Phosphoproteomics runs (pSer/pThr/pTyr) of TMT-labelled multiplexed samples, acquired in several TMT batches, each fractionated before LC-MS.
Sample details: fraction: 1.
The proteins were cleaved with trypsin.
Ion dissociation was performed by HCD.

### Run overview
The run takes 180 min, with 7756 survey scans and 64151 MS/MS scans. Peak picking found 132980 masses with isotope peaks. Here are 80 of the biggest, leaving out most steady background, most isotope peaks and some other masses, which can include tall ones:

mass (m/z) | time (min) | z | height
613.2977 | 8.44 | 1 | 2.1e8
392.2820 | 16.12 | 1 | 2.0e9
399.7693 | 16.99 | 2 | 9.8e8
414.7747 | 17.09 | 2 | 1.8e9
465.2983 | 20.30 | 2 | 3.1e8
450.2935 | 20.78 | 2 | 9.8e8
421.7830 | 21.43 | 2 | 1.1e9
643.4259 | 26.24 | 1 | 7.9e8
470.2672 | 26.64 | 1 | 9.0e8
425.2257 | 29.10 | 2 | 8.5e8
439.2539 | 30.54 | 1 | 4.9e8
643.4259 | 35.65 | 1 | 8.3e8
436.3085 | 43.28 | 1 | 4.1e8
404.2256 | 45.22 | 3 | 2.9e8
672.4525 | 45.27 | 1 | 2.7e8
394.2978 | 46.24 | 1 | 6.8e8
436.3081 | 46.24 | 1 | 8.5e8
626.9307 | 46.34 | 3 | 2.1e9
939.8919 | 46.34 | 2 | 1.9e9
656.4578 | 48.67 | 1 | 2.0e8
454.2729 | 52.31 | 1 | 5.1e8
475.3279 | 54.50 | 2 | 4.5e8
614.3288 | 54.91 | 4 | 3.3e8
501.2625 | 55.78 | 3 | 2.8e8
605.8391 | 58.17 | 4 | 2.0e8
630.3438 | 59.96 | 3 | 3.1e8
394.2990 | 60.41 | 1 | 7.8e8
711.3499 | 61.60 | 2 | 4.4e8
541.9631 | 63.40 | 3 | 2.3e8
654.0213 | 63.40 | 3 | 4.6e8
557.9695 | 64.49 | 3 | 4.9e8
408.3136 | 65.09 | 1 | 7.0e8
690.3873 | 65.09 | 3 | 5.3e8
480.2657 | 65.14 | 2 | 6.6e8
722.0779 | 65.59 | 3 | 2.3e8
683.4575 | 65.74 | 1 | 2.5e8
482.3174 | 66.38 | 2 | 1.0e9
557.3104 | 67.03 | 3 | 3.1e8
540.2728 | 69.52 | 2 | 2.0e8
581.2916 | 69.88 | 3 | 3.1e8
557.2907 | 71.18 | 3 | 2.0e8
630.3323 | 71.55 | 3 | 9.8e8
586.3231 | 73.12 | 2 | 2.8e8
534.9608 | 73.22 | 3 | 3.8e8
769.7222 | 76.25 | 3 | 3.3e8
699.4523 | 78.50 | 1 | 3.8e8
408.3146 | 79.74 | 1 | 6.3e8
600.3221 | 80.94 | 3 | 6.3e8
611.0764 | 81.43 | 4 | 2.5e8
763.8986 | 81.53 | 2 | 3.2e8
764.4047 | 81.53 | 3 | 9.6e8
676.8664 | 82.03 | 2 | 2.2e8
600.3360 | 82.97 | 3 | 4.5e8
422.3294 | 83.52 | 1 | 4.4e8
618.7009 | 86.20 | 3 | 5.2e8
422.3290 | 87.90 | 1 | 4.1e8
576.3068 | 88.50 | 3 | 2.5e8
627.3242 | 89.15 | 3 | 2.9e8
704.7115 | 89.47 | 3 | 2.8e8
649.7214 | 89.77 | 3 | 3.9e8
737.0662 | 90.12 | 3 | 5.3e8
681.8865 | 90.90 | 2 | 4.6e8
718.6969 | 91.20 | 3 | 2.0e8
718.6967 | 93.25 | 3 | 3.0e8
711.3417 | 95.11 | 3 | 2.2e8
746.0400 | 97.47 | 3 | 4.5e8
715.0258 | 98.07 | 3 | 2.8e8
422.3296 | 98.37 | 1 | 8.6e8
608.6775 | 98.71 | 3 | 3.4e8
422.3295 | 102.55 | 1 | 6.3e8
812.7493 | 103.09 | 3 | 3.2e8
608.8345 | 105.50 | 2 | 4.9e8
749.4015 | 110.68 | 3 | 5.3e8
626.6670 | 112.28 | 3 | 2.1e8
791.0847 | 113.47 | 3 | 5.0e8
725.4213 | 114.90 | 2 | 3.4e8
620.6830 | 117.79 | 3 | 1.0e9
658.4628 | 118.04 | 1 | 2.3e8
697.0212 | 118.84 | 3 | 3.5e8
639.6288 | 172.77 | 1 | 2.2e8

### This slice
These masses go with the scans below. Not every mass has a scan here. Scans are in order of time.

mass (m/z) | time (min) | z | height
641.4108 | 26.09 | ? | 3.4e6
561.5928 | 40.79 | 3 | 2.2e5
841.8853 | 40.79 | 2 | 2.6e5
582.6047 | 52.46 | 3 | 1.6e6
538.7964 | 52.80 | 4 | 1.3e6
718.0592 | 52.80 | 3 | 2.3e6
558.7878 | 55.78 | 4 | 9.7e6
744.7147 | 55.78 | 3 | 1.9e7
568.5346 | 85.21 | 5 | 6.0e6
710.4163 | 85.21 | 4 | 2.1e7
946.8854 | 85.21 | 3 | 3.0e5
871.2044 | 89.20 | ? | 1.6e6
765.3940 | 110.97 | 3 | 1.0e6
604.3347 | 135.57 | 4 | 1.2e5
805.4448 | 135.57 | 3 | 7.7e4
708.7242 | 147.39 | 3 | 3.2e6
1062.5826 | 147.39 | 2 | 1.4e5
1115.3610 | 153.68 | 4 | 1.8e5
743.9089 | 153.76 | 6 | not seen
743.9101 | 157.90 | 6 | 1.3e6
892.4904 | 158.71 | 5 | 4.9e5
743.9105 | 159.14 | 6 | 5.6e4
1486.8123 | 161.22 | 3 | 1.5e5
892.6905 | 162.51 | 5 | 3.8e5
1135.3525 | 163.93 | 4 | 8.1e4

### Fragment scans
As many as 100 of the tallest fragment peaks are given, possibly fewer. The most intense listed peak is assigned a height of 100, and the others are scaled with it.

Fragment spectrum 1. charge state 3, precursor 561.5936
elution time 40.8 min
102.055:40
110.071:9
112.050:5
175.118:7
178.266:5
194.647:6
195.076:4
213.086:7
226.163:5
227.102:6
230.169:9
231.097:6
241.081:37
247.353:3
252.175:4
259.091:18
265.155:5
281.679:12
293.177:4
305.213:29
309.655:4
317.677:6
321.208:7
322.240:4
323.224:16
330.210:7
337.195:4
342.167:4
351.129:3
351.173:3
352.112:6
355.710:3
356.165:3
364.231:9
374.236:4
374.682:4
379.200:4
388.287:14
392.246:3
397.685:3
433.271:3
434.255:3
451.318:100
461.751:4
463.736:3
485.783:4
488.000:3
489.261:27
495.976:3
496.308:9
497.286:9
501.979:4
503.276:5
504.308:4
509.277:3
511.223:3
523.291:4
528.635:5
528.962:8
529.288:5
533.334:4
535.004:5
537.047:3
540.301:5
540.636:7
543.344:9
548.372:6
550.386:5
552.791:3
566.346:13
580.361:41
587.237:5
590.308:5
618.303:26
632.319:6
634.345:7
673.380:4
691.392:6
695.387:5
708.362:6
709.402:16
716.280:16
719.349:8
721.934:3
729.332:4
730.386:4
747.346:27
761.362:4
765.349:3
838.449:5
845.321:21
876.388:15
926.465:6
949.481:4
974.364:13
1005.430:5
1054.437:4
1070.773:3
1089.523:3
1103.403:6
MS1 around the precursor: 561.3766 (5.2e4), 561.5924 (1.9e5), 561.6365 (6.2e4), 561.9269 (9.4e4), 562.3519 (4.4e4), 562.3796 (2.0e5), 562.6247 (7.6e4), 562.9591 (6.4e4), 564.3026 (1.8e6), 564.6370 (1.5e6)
Call: (tmtpro)-S(ph)DEEEEEK(tmtpro) 99%
Fragment assignments:
102.06 → imm E
226.16 → y1(2+)
281.68 → y2-H2O(2+)
305.21 → whole tag
451.32 → y1
489.26 → b2-H3PO4
580.36 → y2
587.24 → b2
618.30 → b3-H3PO4
691.39 → y3-H2O
709.40 → y3
716.28 → b3
747.35 → b4-H3PO4
838.45 → y4
845.32 → b4
876.39 → b5-H3PO4
949.48 → y5-H2O
974.36 → b5
1005.43 → b6-H3PO4
1103.40 → b6

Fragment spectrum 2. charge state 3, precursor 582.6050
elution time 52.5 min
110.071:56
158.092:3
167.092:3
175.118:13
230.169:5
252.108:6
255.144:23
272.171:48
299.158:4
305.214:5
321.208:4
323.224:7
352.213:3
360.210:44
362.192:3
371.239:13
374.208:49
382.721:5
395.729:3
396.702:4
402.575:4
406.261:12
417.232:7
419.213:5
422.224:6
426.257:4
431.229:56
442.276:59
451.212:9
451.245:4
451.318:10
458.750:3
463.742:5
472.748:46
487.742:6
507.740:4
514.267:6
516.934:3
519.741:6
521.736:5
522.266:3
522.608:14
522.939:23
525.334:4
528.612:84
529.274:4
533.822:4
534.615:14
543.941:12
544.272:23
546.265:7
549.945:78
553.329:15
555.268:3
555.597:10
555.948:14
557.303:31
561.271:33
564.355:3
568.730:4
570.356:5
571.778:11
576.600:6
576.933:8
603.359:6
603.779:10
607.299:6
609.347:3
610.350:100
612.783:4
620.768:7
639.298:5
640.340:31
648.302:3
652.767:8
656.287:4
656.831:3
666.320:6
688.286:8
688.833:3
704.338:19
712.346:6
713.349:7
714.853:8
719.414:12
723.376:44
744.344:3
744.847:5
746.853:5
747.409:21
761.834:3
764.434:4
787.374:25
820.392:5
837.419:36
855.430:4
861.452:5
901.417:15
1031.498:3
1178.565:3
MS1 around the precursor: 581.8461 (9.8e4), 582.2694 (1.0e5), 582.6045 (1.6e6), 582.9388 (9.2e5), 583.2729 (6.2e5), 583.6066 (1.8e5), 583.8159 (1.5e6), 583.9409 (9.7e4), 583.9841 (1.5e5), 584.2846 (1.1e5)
Call: (tmtpro)-TFGHNT(ph)M(ox)DAVPR 99%
Fragment assignments:
110.07 → imm H
158.09 → y1-NH3
175.12 → y1
252.11 → int(HN)
255.14 → y2-NH3
272.17 → y2
305.21 → whole tag
371.24 → y3
374.21 → b4(2+)
406.26 → b1
422.22 → b5-H2O(2+)
431.23 → b5(2+)
442.28 → y4
451.21 → y8-H3PO4(2+)
472.75 → b6-H3PO4(2+)
519.74 → y9-H3PO4(2+)
521.74 → b6(2+)
525.33 → a2
546.27 → b7-H3PO4(2+)
549.95 → precursor-H3PO4(3+)
553.33 → b2
557.30 → y5
561.27 → precursor-CH4SO(3+)
568.73 → y9(2+)
576.60 → precursor-H2O(3+)
576.93 → precursor-NH3(3+)
603.78 → b8-H3PO4(2+)
610.35 → b3
639.30 → b9-H3PO4(2+)
640.34 → y6-CH4SO
652.77 → b8(2+)
688.29 → b9(2+)
688.83 → b10-H3PO4(2+)
704.34 → y6
719.41 → a4
747.41 → b4
787.37 → y7-H3PO4
861.45 → b5
901.42 → y8-H3PO4

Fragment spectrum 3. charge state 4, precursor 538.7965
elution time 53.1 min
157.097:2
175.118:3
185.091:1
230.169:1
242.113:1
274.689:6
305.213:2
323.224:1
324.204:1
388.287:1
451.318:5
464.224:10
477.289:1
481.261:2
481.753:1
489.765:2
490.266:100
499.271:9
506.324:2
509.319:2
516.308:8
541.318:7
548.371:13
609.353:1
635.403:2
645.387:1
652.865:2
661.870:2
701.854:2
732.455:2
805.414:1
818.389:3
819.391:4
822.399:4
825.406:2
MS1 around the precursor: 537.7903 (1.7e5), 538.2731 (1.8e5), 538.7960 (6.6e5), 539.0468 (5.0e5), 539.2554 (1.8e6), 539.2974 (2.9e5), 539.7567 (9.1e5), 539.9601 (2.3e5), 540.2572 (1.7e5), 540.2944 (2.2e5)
Call: (tmtpro)-K(tmtpro)M(ox)S(ph)QPGSPSPK(tmtpro) 95%
Fragment assignments:
274.69 → y2(2+)
305.21 → whole tag
451.32 → y1
477.29 → b3-H3PO4(2+)
541.32 → b4-H3PO4(2+)
548.37 → y2
635.40 → y3
661.87 → b7-H3PO4(2+)
701.85 → b7-H2O(2+)
732.46 → y4

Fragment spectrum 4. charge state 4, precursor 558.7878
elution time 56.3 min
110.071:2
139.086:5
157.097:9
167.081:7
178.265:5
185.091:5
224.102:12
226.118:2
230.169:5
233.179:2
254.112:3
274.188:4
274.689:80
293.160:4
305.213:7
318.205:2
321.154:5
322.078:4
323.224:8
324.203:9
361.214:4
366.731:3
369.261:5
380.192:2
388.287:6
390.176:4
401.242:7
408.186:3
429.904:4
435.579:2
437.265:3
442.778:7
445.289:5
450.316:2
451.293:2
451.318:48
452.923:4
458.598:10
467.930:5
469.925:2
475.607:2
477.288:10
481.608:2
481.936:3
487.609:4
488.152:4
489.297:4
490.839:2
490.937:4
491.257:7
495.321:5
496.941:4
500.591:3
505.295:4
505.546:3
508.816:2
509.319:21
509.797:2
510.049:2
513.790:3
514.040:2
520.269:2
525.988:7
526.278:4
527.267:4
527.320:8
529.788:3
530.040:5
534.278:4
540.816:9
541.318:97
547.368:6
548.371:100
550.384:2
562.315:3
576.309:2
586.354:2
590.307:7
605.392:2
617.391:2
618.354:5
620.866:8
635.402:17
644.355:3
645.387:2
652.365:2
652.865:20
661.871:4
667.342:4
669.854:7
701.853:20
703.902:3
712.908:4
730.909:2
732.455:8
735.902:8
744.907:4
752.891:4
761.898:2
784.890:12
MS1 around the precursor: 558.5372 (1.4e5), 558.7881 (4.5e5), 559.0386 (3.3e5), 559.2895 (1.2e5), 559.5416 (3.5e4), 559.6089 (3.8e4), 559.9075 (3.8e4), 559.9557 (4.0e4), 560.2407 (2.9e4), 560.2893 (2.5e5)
Relative to scan 3, the neutral mass is about 79.97 Da heavier. Recurring here: scan 3's y1, y2, y2(2+), y3 and y4.
Call: (tmtpro)-K(tmtpro)M(ox)S(ph)QPGS(ph)PSPK(tmtpro) 99%
Fragment assignments:
157.10 → int(PS-CO)
167.08 → int(PS-H2O)
185.09 → int(PS)
226.12 → int(QP)
274.69 → y2(2+)
305.21 → whole tag
318.21 → y3(2+)
322.08 → int(PGS(ph))
366.73 → y4(2+)
369.26 → b1(2+)
401.24 → y5-H3PO4(2+)
442.78 → b2(2+)
451.32 → y1
477.29 → b3-H3PO4(2+)
526.28 → b3(2+)
527.27 → y7(2+)
541.32 → b4-H3PO4(2+)
548.37 → y2
590.31 → b4(2+)
617.39 → y3-H2O
618.35 → b6-H3PO4(2+)
635.40 → y3
667.34 → b6(2+)
701.85 → b7-H3PO4(2+)
732.46 → y4

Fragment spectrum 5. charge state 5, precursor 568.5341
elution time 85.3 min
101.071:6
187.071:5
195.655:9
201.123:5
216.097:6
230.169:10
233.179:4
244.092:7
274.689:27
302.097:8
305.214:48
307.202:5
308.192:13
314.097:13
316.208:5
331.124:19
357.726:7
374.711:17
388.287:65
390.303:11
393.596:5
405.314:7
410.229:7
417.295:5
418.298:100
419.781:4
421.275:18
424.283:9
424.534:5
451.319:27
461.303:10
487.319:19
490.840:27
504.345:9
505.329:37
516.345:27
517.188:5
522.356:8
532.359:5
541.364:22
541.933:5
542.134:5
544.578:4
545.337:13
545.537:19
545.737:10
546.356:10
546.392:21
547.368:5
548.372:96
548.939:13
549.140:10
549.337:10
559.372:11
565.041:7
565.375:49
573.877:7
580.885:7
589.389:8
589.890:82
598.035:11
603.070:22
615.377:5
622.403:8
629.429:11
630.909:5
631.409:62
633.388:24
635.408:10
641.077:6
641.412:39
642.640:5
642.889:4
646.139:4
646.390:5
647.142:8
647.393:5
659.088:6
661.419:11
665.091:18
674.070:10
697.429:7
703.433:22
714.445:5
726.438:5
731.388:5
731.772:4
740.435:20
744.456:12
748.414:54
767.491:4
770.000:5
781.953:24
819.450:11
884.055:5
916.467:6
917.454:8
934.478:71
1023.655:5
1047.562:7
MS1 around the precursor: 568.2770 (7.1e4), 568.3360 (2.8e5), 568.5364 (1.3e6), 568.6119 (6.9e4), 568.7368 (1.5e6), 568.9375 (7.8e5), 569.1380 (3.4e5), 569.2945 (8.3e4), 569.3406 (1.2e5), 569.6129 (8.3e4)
Call: (tmtpro)-ISQDADLK(tmtpro)T(ph)PTK(tmtpro)PK(tmtpro) 98%
Fragment assignments:
101.07 → imm Q
187.07 → int(DA)
216.10 → int(SQ)
244.09 → int(QD)
274.69 → y2(2+)
302.10 → int(DAD)
305.21 → whole tag
331.12 → int(SQD)
390.30 → a1
393.60 → y5(3+)
418.30 → b1
451.32 → y1
487.32 → b2-H2O
490.84 → y3(2+)
505.33 → b2
532.36 → y4-H2O(2+)
541.36 → y4(2+)
546.39 → int(LK(tmtpro))
548.37 → y2
548.94 → precursor-H3PO4(5+)
549.14 → precursor-H3PO4(5+) isotope
549.34 → precursor-H3PO4(5+) 2nd isotope
580.89 → y5-H2O(2+)
589.89 → y5(2+)
598.04 → y7(3+)
615.38 → b3-H2O
631.41 → y6-H3PO4(2+)
633.39 → b3
661.42 → int(DLK(tmtpro))
674.07 → y9(3+)
731.39 → b4-NH3
740.44 → b8(2+)
748.41 → b4
781.95 → b9-H3PO4(2+)
819.45 → b5
916.47 → b6-H2O
917.45 → b6-NH3
934.48 → b6
1047.56 → b7

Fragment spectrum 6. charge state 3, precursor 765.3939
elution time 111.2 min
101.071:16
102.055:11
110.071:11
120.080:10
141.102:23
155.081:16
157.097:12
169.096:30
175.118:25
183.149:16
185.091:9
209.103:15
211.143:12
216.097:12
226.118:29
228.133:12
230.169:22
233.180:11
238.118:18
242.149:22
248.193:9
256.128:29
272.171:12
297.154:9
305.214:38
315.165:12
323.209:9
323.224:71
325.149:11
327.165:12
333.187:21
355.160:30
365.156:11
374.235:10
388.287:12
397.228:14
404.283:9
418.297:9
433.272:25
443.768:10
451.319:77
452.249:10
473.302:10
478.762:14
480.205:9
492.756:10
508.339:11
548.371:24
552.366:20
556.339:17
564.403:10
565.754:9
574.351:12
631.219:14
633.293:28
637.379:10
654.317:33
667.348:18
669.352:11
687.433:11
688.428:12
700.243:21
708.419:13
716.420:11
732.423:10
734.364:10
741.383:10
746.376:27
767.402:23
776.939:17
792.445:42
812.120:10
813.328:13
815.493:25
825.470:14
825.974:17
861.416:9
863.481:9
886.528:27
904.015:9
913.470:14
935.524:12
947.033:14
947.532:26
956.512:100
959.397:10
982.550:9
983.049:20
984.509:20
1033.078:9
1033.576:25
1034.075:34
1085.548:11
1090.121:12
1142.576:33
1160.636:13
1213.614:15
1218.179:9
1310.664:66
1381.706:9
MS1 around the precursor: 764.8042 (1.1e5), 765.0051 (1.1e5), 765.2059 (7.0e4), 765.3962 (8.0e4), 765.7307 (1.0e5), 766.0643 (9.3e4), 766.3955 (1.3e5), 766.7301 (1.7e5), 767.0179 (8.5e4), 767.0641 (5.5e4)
Call: (tmtpro)-S(ph)VTIQAPAGEPLLANDSAR 95%
Fragment assignments:
101.07 → imm Q
102.06 → imm E
175.12 → y1
216.10 → y4-NH3(2+)
226.12 → int(PAG)
297.15 → int(QAP)
305.21 → whole tag
333.19 → y3
355.16 → int(PAGE)
473.30 → b2-H3PO4
478.76 → y9(2+)
574.35 → b3-H3PO4
633.29 → y6
654.32 → b3-H2O
687.43 → b4-H3PO4
746.38 → y7
767.40 → b4-H2O
815.49 → b5-H3PO4
886.53 → b6-H3PO4
913.47 → b5
956.51 → y9
984.51 → b6
1085.55 → y10
1142.58 → y11
1213.61 → y12
1310.66 → y13
1381.71 → y14

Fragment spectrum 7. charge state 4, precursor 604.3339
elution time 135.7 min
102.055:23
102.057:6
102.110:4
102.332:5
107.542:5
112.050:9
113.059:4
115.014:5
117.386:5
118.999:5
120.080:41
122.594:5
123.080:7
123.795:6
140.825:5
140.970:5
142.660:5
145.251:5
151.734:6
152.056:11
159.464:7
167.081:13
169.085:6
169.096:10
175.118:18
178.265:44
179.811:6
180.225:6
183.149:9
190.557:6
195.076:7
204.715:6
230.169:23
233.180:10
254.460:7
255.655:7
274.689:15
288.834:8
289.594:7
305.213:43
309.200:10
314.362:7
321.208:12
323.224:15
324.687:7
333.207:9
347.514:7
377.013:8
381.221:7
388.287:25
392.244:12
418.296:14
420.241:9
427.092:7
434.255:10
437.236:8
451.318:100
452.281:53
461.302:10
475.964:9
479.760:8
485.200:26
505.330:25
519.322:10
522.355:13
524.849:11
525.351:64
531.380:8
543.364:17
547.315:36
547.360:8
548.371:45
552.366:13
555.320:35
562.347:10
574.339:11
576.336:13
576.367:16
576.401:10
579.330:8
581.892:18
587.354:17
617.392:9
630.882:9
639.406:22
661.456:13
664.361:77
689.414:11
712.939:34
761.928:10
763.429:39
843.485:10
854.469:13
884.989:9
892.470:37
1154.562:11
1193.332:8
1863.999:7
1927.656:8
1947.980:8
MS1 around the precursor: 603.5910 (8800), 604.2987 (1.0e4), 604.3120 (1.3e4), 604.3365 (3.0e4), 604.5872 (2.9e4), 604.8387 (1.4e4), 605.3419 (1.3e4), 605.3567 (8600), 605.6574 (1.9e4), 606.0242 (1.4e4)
Call: (tmtpro)-FPDVEFDIK(tmtpro)S(ph)PK(tmtpro) 99%
Fragment assignments:
102.06 → imm E
120.08 → imm F
274.69 → y2(2+)
305.21 → whole tag
309.20 → y3-H3PO4(2+)
451.32 → y1
452.28 → b1
525.35 → y4-H3PO4(2+)
548.37 → y2
574.34 → y4(2+)
581.89 → y5-H3PO4(2+)
617.39 → y3-H3PO4
630.88 → y5(2+)
639.41 → y6-H3PO4(2+)
664.36 → b3
712.94 → y7-H3PO4(2+)
761.93 → y7(2+)
763.43 → b4
884.99 → b10-H3PO4(2+)
892.47 → b5
1154.56 → b7

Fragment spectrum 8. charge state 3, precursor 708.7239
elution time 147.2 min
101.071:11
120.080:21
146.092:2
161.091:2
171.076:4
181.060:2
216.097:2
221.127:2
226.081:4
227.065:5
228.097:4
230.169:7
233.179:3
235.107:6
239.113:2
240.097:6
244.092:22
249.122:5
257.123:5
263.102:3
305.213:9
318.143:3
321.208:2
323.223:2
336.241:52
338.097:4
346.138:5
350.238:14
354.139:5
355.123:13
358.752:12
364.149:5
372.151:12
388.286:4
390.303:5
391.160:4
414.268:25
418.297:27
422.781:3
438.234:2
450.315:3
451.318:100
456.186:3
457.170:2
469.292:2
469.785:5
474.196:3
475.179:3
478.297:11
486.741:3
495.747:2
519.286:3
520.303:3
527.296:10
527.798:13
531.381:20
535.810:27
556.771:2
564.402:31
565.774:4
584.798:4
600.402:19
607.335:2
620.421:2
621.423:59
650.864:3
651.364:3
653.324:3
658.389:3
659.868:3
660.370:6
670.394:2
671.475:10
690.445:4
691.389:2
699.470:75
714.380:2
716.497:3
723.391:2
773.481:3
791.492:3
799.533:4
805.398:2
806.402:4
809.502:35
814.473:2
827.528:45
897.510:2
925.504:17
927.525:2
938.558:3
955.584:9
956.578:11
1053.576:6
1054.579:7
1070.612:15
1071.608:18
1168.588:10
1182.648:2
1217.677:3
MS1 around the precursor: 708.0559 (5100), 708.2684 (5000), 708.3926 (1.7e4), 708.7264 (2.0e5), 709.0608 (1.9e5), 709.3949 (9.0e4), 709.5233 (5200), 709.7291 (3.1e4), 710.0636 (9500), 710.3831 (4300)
Call: (tmtpro)-LLS(ph)VQQDFTSGLK(tmtpro) 99%
Fragment assignments:
101.07 → imm Q
120.08 → imm F
216.10 → int(QD-CO)
221.13 → int(FT-CO)
235.11 → int(DF-CO)
244.09 → int(QD)
249.12 → int(FT)
257.12 → int(QQ)
263.10 → int(DF)
305.21 → whole tag
346.14 → int(DFT-H2O)
364.15 → int(DFT)
372.15 → int(QQD)
390.30 → a1
391.16 → int(QDF)
418.30 → b1
451.32 → y1
469.79 → y6-H2O(2+)
527.30 → y7-H2O(2+)
527.80 → y7-H2O(2+) isotope
531.38 → b2
564.40 → y2
600.40 → b3-H3PO4
621.42 → y3
690.45 → y4-H2O
699.47 → b4-H3PO4
791.49 → y5-H2O
809.50 → y5
827.53 → b5-H3PO4
897.51 → a5
925.50 → b5
938.56 → y6-H2O
955.58 → b6-H3PO4
956.58 → y6
1054.58 → y7-NH3
1070.61 → b7-H3PO4
1071.61 → b7-H3PO4 isotope
1168.59 → b7
1217.68 → b8-H3PO4

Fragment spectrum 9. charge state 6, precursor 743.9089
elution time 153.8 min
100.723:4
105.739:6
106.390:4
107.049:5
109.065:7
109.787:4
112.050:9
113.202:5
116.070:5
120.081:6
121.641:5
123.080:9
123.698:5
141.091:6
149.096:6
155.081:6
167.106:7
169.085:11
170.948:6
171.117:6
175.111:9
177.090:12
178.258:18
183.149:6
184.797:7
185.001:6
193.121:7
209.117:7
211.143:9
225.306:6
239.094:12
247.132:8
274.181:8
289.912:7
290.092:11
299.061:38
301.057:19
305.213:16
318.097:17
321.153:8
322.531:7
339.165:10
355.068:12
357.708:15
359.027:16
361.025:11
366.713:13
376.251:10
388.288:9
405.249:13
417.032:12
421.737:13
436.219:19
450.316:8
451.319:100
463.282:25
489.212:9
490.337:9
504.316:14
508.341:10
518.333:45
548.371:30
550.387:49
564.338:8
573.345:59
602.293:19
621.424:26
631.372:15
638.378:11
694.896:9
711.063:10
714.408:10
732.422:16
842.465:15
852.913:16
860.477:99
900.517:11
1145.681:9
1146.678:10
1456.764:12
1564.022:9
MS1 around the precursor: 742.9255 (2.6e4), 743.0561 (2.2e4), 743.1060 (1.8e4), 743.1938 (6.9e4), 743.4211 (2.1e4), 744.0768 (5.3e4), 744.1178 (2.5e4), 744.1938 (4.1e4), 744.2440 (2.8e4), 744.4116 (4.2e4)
Call: (tmtpro)-ASPATQPPPLLPPST(ph)PGPDATVVGSAPTPLLPPSATAAVK(tmtpro) with an M+1 precursor 20%; alternatively (tmtpro)-ASPATQPPPLLPPSTPGPDATVVGSAPT(ph)PLLPPSATAAVK(tmtpro) with an M+1 precursor 15%; alternatively (tmtpro)-ASPATQPPPLLPPS(ph)TPGPDATVVGSAPTPLLPPSATAAVK(tmtpro) with an M+1 precursor 10%; alternatively (tmtpro)-ASPATQPPPLLPPSTPGPDATVVGS(ph)APTPLLPPSATAAVK(tmtpro) with an M+1 precursor 10%; alternatively something unlisted 45%
The peaks do not settle the modification site.
Fragment assignments under the best match:
305.21 → whole tag
376.25 → b1
405.25 → int(PPPL)
451.32 → y1
463.28 → b2
518.33 → int(PPPLL)
550.39 → y2
564.34 → y9-H2O(2+)
573.35 → y9(2+)
621.42 → y3
631.37 → b4
714.41 → b5-H2O
732.42 → b5
842.47 → b6-H2O
860.48 → b6
1145.68 → y9
1146.68 → y9 isotope

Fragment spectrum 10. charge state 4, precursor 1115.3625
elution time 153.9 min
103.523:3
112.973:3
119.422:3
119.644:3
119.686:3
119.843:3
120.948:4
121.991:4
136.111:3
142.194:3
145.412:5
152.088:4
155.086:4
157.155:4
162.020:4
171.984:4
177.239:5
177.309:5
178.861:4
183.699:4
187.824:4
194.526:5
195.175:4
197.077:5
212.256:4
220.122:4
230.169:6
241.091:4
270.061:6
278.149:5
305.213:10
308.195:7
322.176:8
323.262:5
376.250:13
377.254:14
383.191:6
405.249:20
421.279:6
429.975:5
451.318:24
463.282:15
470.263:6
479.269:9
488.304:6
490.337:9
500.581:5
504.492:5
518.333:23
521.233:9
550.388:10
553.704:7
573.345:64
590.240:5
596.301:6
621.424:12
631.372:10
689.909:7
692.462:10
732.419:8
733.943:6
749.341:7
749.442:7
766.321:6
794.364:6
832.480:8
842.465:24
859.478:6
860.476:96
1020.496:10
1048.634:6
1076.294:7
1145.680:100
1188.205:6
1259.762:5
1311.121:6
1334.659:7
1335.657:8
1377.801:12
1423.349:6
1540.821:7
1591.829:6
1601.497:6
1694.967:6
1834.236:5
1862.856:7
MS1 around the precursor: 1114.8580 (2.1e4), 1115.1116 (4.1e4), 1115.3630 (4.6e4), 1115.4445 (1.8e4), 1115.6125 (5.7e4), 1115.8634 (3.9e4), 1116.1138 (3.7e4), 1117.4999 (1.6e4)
Call: (tmtpro)-ASPATQPPPLLPPST(ph)PGPDATVVGSAPTPLLPPSATAAVK(tmtpro) with an M+1 precursor 30%; alternatively (tmtpro)-ASPATQPPPLLPPSTPGPDATVVGSAPT(ph)PLLPPSATAAVK(tmtpro) with an M+1 precursor 25%; alternatively (tmtpro)-ASPATQPPPLLPPS(ph)TPGPDATVVGSAPTPLLPPSATAAVK(tmtpro) with an M+1 precursor 15%; alternatively (tmtpro)-ASPATQPPPLLPPSTPGPDATVVGS(ph)APTPLLPPSATAAVK(tmtpro) with an M+1 precursor 15%; alternatively something unlisted 15%
The peaks do not settle the modification site.
Fragment assignments under the best match:
305.21 → whole tag
308.20 → int(PPL)
376.25 → b1
405.25 → int(PPPL)
421.28 → int(PPLL)
451.32 → y1
463.28 → b2
518.33 → int(PPPLL)
550.39 → y2
573.35 → y9(2+)
621.42 → y3
631.37 → b4
692.46 → y4
732.42 → b5
832.48 → a6
842.47 → b6-H2O
860.48 → b6
1048.63 → y8
1145.68 → y9
1377.80 → b11
1540.82 → y29(2+)

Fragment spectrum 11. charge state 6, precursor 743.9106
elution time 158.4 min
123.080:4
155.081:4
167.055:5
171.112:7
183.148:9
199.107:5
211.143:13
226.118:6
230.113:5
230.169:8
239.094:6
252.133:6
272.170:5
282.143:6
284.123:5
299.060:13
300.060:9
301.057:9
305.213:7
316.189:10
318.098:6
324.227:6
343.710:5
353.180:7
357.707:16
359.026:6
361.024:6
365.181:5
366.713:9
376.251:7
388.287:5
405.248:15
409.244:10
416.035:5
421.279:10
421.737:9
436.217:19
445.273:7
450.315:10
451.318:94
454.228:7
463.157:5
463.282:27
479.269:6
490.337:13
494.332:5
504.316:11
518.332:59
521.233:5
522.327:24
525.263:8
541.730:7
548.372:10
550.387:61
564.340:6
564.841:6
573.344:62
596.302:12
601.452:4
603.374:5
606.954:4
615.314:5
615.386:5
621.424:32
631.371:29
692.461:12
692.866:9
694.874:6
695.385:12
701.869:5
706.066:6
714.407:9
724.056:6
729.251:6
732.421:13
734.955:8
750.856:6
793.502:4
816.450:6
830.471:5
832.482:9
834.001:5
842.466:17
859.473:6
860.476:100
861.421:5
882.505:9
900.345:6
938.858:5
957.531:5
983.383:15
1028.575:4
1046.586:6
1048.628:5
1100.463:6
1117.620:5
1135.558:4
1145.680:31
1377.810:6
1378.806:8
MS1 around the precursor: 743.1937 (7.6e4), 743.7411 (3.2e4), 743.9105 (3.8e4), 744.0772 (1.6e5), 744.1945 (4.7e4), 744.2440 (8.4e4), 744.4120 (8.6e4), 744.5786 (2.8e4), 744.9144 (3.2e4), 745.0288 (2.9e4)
Call: (tmtpro)-ASPATQPPPLLPPST(ph)PGPDATVVGSAPTPLLPPSATAAVK(tmtpro) with an M+1 precursor 40%; alternatively (tmtpro)-ASPATQPPPLLPPS(ph)TPGPDATVVGSAPTPLLPPSATAAVK(tmtpro) with an M+1 precursor 15%; alternatively (tmtpro)-ASPATQPPPLLPPSTPGPDATVVGS(ph)APTPLLPPSATAAVK(tmtpro) with an M+1 precursor 15%; alternatively (tmtpro)-ASPATQPPPLLPPSTPGPDAT(ph)VVGSAPTPLLPPSATAAVK(tmtpro) with an M+1 precursor 10%; alternatively something unlisted 20%
The peaks do not settle the modification site.
Fragment assignments under the best match:
155.08 → int(PG)
171.11 → int(AV)
183.15 → int(PL-CO)
199.11 → int(PT)
211.14 → int(PL)
226.12 → int(QP)
230.11 → int(TQ)
252.13 → int(PGP)
282.14 → int(PPS)
284.12 → int(PDA)
305.21 → whole tag
324.23 → int(PLL)
353.18 → int(PPSA)
376.25 → b1
405.25 → int(PPPL)
409.24 → int(PTPL)
421.28 → int(PPLL)
445.27 → b2-H2O
451.32 → y1
454.23 → int(PPSAT)
463.16 → int(PPST(ph))
463.28 → b2
518.33 → int(PPPLL)
522.33 → int(PTPLL)
525.26 → int(PPSATA)
550.39 → y2
564.34 → y9-H2O(2+)
564.84 → y9-H2O(2+) isotope
573.34 → y9(2+)
603.37 → a4
615.39 → int(PPPLLP)
621.42 → y3
631.37 → b4
692.46 → y4
714.41 → b5-H2O
732.42 → b5
734.96 → y12(2+)
793.50 → y5
832.48 → a6
834.00 → y14(2+)
842.47 → b6-H2O
860.48 → b6
957.53 → b7
1048.63 → y8
1145.68 → y9
1377.81 → b11
1378.81 → b11 isotope

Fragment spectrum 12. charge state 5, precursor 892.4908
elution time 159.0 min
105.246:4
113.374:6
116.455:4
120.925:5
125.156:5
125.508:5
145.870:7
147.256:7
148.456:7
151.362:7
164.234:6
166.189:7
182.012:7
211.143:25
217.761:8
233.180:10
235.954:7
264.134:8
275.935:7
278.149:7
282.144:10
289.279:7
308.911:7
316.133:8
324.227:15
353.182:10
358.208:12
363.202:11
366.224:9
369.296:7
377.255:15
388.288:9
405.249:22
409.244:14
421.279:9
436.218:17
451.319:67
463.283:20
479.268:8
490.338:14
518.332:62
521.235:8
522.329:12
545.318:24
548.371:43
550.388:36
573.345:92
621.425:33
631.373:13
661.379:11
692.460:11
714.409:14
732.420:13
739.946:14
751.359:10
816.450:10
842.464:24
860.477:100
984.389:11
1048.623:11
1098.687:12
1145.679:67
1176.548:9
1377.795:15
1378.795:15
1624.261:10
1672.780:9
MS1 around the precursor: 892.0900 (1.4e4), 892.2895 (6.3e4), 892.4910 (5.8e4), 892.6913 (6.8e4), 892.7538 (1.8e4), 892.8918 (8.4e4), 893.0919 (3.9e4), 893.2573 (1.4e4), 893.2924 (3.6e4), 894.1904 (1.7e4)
Call: (tmtpro)-ASPATQPPPLLPPST(ph)PGPDATVVGSAPTPLLPPSATAAVK(tmtpro) with an M+1 precursor 30%; alternatively (tmtpro)-ASPATQPPPLLPPSTPGPDATVVGSAPT(ph)PLLPPSATAAVK(tmtpro) with an M+1 precursor 25%; alternatively (tmtpro)-ASPATQPPPLLPPS(ph)TPGPDATVVGSAPTPLLPPSATAAVK(tmtpro) with an M+1 precursor 15%; alternatively (tmtpro)-ASPATQPPPLLPPSTPGPDATVVGS(ph)APTPLLPPSATAAVK(tmtpro) with an M+1 precursor 10%; alternatively something unlisted 20%
The peaks do not settle the modification site.
Fragment assignments under the best match:
211.14 → int(PL)
264.13 → int(PPS-H2O)
282.14 → int(PPS)
324.23 → int(PLL)
353.18 → int(PPSA)
405.25 → int(PPPL)
409.24 → int(PTPL)
421.28 → int(PPLL)
451.32 → y1
463.28 → b2
518.33 → int(PPPLL)
522.33 → int(PTPLL)
550.39 → y2
573.35 → y9(2+)
621.43 → y3
631.37 → b4
692.46 → y4
714.41 → b5-H2O
732.42 → b5
842.46 → b6-H2O
860.48 → b6
1048.62 → y8
1145.68 → y9
1377.80 → b11
1378.80 → b11 isotope

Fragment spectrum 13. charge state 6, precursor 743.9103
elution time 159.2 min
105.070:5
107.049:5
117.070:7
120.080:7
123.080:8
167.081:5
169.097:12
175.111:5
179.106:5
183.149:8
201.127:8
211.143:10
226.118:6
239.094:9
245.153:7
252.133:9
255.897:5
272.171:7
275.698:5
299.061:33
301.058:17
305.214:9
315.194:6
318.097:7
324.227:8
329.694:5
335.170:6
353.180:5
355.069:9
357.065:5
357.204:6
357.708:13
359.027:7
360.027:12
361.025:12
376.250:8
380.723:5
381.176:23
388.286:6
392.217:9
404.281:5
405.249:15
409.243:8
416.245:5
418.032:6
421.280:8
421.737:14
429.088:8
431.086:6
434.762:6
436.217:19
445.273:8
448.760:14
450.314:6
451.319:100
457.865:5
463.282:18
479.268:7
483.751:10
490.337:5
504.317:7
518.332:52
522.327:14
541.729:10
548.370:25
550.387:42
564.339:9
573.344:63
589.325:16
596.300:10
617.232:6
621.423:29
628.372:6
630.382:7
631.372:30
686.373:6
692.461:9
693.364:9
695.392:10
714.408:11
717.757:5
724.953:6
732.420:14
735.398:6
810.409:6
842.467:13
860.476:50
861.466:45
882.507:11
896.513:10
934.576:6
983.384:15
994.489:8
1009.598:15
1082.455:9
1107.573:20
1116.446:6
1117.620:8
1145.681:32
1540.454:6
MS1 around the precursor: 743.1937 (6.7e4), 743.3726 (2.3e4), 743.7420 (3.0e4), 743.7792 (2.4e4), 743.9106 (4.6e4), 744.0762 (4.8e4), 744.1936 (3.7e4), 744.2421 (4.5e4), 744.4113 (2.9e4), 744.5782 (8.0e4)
Call: (tmtpro)-ASPATQPPPLLPPST(ph)PGPDATVVGSAPTPLLPPSATAAVK(tmtpro) with an M+1 precursor 30%; alternatively (tmtpro)-ASPATQPPPLLPPSTPGPDATVVGSAPT(ph)PLLPPSATAAVK(tmtpro) with an M+1 precursor 25%; alternatively (tmtpro)-ASPATQPPPLLPPS(ph)TPGPDATVVGSAPTPLLPPSATAAVK(tmtpro) with an M+1 precursor 15%; alternatively (tmtpro)-ASPATQPPPLLPPSTPGPDATVVGS(ph)APTPLLPPSATAAVK(tmtpro) with an M+1 precursor 10%; alternatively something unlisted 20%
The peaks do not settle the modification site.
Fragment assignments under the best match:
252.13 → int(PGP)
275.70 → y2(2+)
305.21 → whole tag
324.23 → int(PLL)
353.18 → int(PPSA)
376.25 → b1
405.25 → int(PPPL)
409.24 → int(PTPL)
421.28 → int(PPLL)
445.27 → b2-H2O
451.32 → y1
463.28 → b2
518.33 → int(PPPLL)
522.33 → int(PTPLL)
550.39 → y2
564.34 → y9-H2O(2+)
573.34 → y9(2+)
617.23 → int(PPST(ph)PG)
621.42 → y3
631.37 → b4
692.46 → y4
714.41 → b5-H2O
732.42 → b5
842.47 → b6-H2O
860.48 → b6
1145.68 → y9

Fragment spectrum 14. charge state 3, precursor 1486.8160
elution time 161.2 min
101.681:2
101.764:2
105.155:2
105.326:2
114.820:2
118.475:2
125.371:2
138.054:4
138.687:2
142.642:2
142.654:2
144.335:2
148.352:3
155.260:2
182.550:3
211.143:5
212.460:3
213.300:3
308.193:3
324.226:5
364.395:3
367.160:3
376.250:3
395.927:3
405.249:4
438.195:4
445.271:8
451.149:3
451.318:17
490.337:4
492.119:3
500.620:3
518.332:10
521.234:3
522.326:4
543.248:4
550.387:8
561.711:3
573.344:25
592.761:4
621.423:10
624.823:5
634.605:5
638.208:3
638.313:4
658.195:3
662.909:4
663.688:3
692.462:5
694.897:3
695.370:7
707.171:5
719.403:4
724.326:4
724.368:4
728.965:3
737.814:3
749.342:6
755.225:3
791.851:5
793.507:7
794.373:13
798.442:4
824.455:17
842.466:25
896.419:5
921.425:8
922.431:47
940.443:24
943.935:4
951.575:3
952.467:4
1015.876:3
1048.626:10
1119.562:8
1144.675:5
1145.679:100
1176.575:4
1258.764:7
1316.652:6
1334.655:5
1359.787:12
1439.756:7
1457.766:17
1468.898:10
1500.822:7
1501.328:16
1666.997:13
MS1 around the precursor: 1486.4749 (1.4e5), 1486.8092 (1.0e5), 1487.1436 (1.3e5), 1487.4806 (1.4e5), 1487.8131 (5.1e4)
Call: (tmtpro)-AS(ph)PATQPPPLLPPSTPGPDATVVGSAPTPLLPPSATAAVK(tmtpro) with an M+1 precursor 90%
Fragment assignments:
211.14 → int(PL)
308.19 → int(PPL)
324.23 → int(PLL)
367.16 → int(PGPD)
376.25 → b1
405.25 → int(PPPL)
438.20 → int(PGPDA)
445.27 → b2-H3PO4
451.32 → y1
518.33 → int(PPPLL)
522.33 → int(PTPLL)
543.25 → b2
550.39 → y2
573.34 → y9(2+)
621.42 → y3
692.46 → y4
793.51 → y5
794.37 → b5-H2O
842.47 → b6-H3PO4
922.43 → b6-H2O
940.44 → b6
951.58 → y7
1048.63 → y8
1145.68 → y9
1258.76 → y10
1359.79 → b11-H3PO4
1439.76 → b11-H2O
1457.77 → b11
1468.90 → y12
1500.82 → y29(2+)
1501.33 → y29(2+) isotope
1667.00 → y14

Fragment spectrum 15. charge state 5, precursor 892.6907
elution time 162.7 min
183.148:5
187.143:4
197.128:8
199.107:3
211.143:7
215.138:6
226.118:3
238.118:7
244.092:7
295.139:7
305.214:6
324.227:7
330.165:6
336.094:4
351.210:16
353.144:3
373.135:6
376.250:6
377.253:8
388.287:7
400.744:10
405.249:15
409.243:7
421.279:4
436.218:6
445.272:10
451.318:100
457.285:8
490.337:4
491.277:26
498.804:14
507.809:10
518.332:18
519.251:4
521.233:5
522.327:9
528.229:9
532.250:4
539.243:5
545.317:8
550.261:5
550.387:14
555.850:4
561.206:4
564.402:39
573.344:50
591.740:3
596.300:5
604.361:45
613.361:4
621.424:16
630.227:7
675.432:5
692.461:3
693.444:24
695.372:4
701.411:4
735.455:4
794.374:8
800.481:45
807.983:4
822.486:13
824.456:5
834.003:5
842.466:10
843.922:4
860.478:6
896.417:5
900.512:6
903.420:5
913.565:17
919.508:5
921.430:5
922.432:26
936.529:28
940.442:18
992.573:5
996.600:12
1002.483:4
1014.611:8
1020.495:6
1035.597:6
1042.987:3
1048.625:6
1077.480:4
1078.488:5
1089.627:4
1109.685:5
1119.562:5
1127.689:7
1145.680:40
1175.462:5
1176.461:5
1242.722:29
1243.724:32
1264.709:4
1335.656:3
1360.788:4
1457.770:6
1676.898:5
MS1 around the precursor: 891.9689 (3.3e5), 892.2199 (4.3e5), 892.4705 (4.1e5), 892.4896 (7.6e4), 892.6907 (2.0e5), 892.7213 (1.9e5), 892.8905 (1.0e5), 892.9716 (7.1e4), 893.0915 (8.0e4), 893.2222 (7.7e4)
Call: (tmtpro)-AS(ph)PATQPPPLLPPSTPGPDATVVGSAPTPLLPPSATAAVK(tmtpro) with an M+2 precursor 90%
Fragment assignments:
305.21 → whole tag
324.23 → int(PLL)
336.09 → int(S(ph)PA)
376.25 → b1
405.25 → int(PPPL)
409.24 → int(PTPL)
421.28 → int(PPLL)
445.27 → b2-H3PO4
451.32 → y1
518.33 → int(PPPLL)
522.33 → int(PTPLL)
539.24 → int(PGPDAT)
550.39 → y2
573.34 → y9(2+)
613.36 → b4-H3PO4
621.42 → y3
675.43 → y4-NH3
692.46 → y4
794.37 → b5-H2O
834.00 → y14(2+)
842.47 → b6-H3PO4
922.43 → b6-H2O
940.44 → b6
1048.63 → y8
1145.68 → y9
1457.77 → b11

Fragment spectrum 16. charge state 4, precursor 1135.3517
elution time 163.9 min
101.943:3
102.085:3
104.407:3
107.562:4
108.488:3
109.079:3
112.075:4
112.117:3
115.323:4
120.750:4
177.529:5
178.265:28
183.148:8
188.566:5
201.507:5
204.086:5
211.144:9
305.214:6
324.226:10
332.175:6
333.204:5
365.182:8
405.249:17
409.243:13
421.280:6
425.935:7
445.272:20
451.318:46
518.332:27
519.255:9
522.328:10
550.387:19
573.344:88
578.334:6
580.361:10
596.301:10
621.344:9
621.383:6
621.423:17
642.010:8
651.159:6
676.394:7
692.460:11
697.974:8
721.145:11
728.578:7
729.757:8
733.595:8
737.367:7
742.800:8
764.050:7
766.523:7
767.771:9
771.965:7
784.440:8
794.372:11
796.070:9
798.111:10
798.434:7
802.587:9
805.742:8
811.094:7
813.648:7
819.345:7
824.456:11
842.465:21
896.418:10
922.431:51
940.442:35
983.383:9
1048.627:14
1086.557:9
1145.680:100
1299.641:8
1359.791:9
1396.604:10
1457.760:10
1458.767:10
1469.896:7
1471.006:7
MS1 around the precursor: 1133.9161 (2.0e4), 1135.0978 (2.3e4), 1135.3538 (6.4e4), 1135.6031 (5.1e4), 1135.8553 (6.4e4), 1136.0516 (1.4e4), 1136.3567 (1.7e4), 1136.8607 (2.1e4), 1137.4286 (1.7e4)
Call: (tmtpro)-AS(ph)PATQPPPLLPPST(ph)PGPDATVVGSAPTPLLPPSATAAVK(tmtpro) with an M+1 precursor 20%; alternatively (tmtpro)-AS(ph)PATQPPPLLPPSTPGPDATVVGSAPT(ph)PLLPPSATAAVK(tmtpro) with an M+1 precursor 15%; alternatively (tmtpro)-AS(ph)PATQPPPLLPPS(ph)TPGPDATVVGSAPTPLLPPSATAAVK(tmtpro) with an M+1 precursor 10%; alternatively (tmtpro)-AS(ph)PATQPPPLLPPSTPGPDATVVGS(ph)APTPLLPPSATAAVK(tmtpro) with an M+1 precursor 10%; alternatively something unlisted 45%
The peaks do not settle the modification site.
Fragment assignments under the best match:
183.15 → int(PL-CO)
211.14 → int(PL)
305.21 → whole tag
324.23 → int(PLL)
405.25 → int(PPPL)
409.24 → int(PTPL)
421.28 → int(PPLL)
445.27 → b2-H3PO4
451.32 → y1
518.33 → int(PPPLL)
522.33 → int(PTPLL)
550.39 → y2
573.34 → y9(2+)
621.42 → y3
692.46 → y4
794.37 → b5-H2O
842.47 → b6-H3PO4
922.43 → b6-H2O
940.44 → b6
1048.63 → y8
1145.68 → y9
1359.79 → b11-H3PO4
1457.76 → b11
1458.77 → b11 isotope

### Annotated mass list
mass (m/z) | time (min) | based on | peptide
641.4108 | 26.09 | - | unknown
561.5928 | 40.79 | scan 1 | (tmtpro)-S(ph)DEEEEEK(tmtpro)
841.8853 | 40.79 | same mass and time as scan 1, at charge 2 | (tmtpro)-S(ph)DEEEEEK(tmtpro)
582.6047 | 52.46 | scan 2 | (tmtpro)-TFGHNT(ph)M(ox)DAVPR
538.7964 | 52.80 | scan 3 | (tmtpro)-K(tmtpro)M(ox)S(ph)QPGSPSPK(tmtpro)
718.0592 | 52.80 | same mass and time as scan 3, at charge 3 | (tmtpro)-K(tmtpro)M(ox)S(ph)QPGSPSPK(tmtpro)
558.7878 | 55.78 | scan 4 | (tmtpro)-K(tmtpro)M(ox)S(ph)QPGS(ph)PSPK(tmtpro)
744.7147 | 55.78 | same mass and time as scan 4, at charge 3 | (tmtpro)-K(tmtpro)M(ox)S(ph)QPGS(ph)PSPK(tmtpro)
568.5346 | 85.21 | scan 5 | (tmtpro)-ISQDADLK(tmtpro)T(ph)PTK(tmtpro)PK(tmtpro)
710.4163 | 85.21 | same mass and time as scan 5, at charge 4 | (tmtpro)-ISQDADLK(tmtpro)T(ph)PTK(tmtpro)PK(tmtpro)
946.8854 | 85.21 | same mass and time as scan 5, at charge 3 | (tmtpro)-ISQDADLK(tmtpro)T(ph)PTK(tmtpro)PK(tmtpro)
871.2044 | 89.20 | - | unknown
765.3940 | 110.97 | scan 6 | (tmtpro)-S(ph)VTIQAPAGEPLLANDSAR
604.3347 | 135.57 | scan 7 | (tmtpro)-FPDVEFDIK(tmtpro)S(ph)PK(tmtpro)
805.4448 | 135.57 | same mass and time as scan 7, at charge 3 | (tmtpro)-FPDVEFDIK(tmtpro)S(ph)PK(tmtpro)
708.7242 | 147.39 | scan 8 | (tmtpro)-LLS(ph)VQQDFTSGLK(tmtpro)
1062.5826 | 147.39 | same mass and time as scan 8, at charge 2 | (tmtpro)-LLS(ph)VQQDFTSGLK(tmtpro)
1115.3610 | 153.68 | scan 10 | (tmtpro)-ASPATQPPPLLPPST(ph)PGPDATVVGSAPTPLLPPSATAAVK(tmtpro) with an M+1 precursor (site uncertain)
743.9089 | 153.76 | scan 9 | (tmtpro)-ASPATQPPPLLPPST(ph)PGPDATVVGSAPTPLLPPSATAAVK(tmtpro) with an M+1 precursor (only a guess)
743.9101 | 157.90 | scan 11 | (tmtpro)-ASPATQPPPLLPPST(ph)PGPDATVVGSAPTPLLPPSATAAVK(tmtpro) with an M+1 precursor (only a guess)
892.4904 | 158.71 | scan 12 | (tmtpro)-ASPATQPPPLLPPST(ph)PGPDATVVGSAPTPLLPPSATAAVK(tmtpro) with an M+1 precursor (site uncertain)
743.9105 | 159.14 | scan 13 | (tmtpro)-ASPATQPPPLLPPST(ph)PGPDATVVGSAPTPLLPPSATAAVK(tmtpro) with an M+1 precursor (only a guess)
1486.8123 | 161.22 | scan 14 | (tmtpro)-AS(ph)PATQPPPLLPPSTPGPDATVVGSAPTPLLPPSATAAVK(tmtpro) with an M+1 precursor
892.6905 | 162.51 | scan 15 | (tmtpro)-AS(ph)PATQPPPLLPPSTPGPDATVVGSAPTPLLPPSATAAVK(tmtpro) with an M+2 precursor
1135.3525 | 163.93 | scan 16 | (tmtpro)-AS(ph)PATQPPPLLPPST(ph)PGPDATVVGSAPTPLLPPSATAAVK(tmtpro) with an M+1 precursor (only a guess)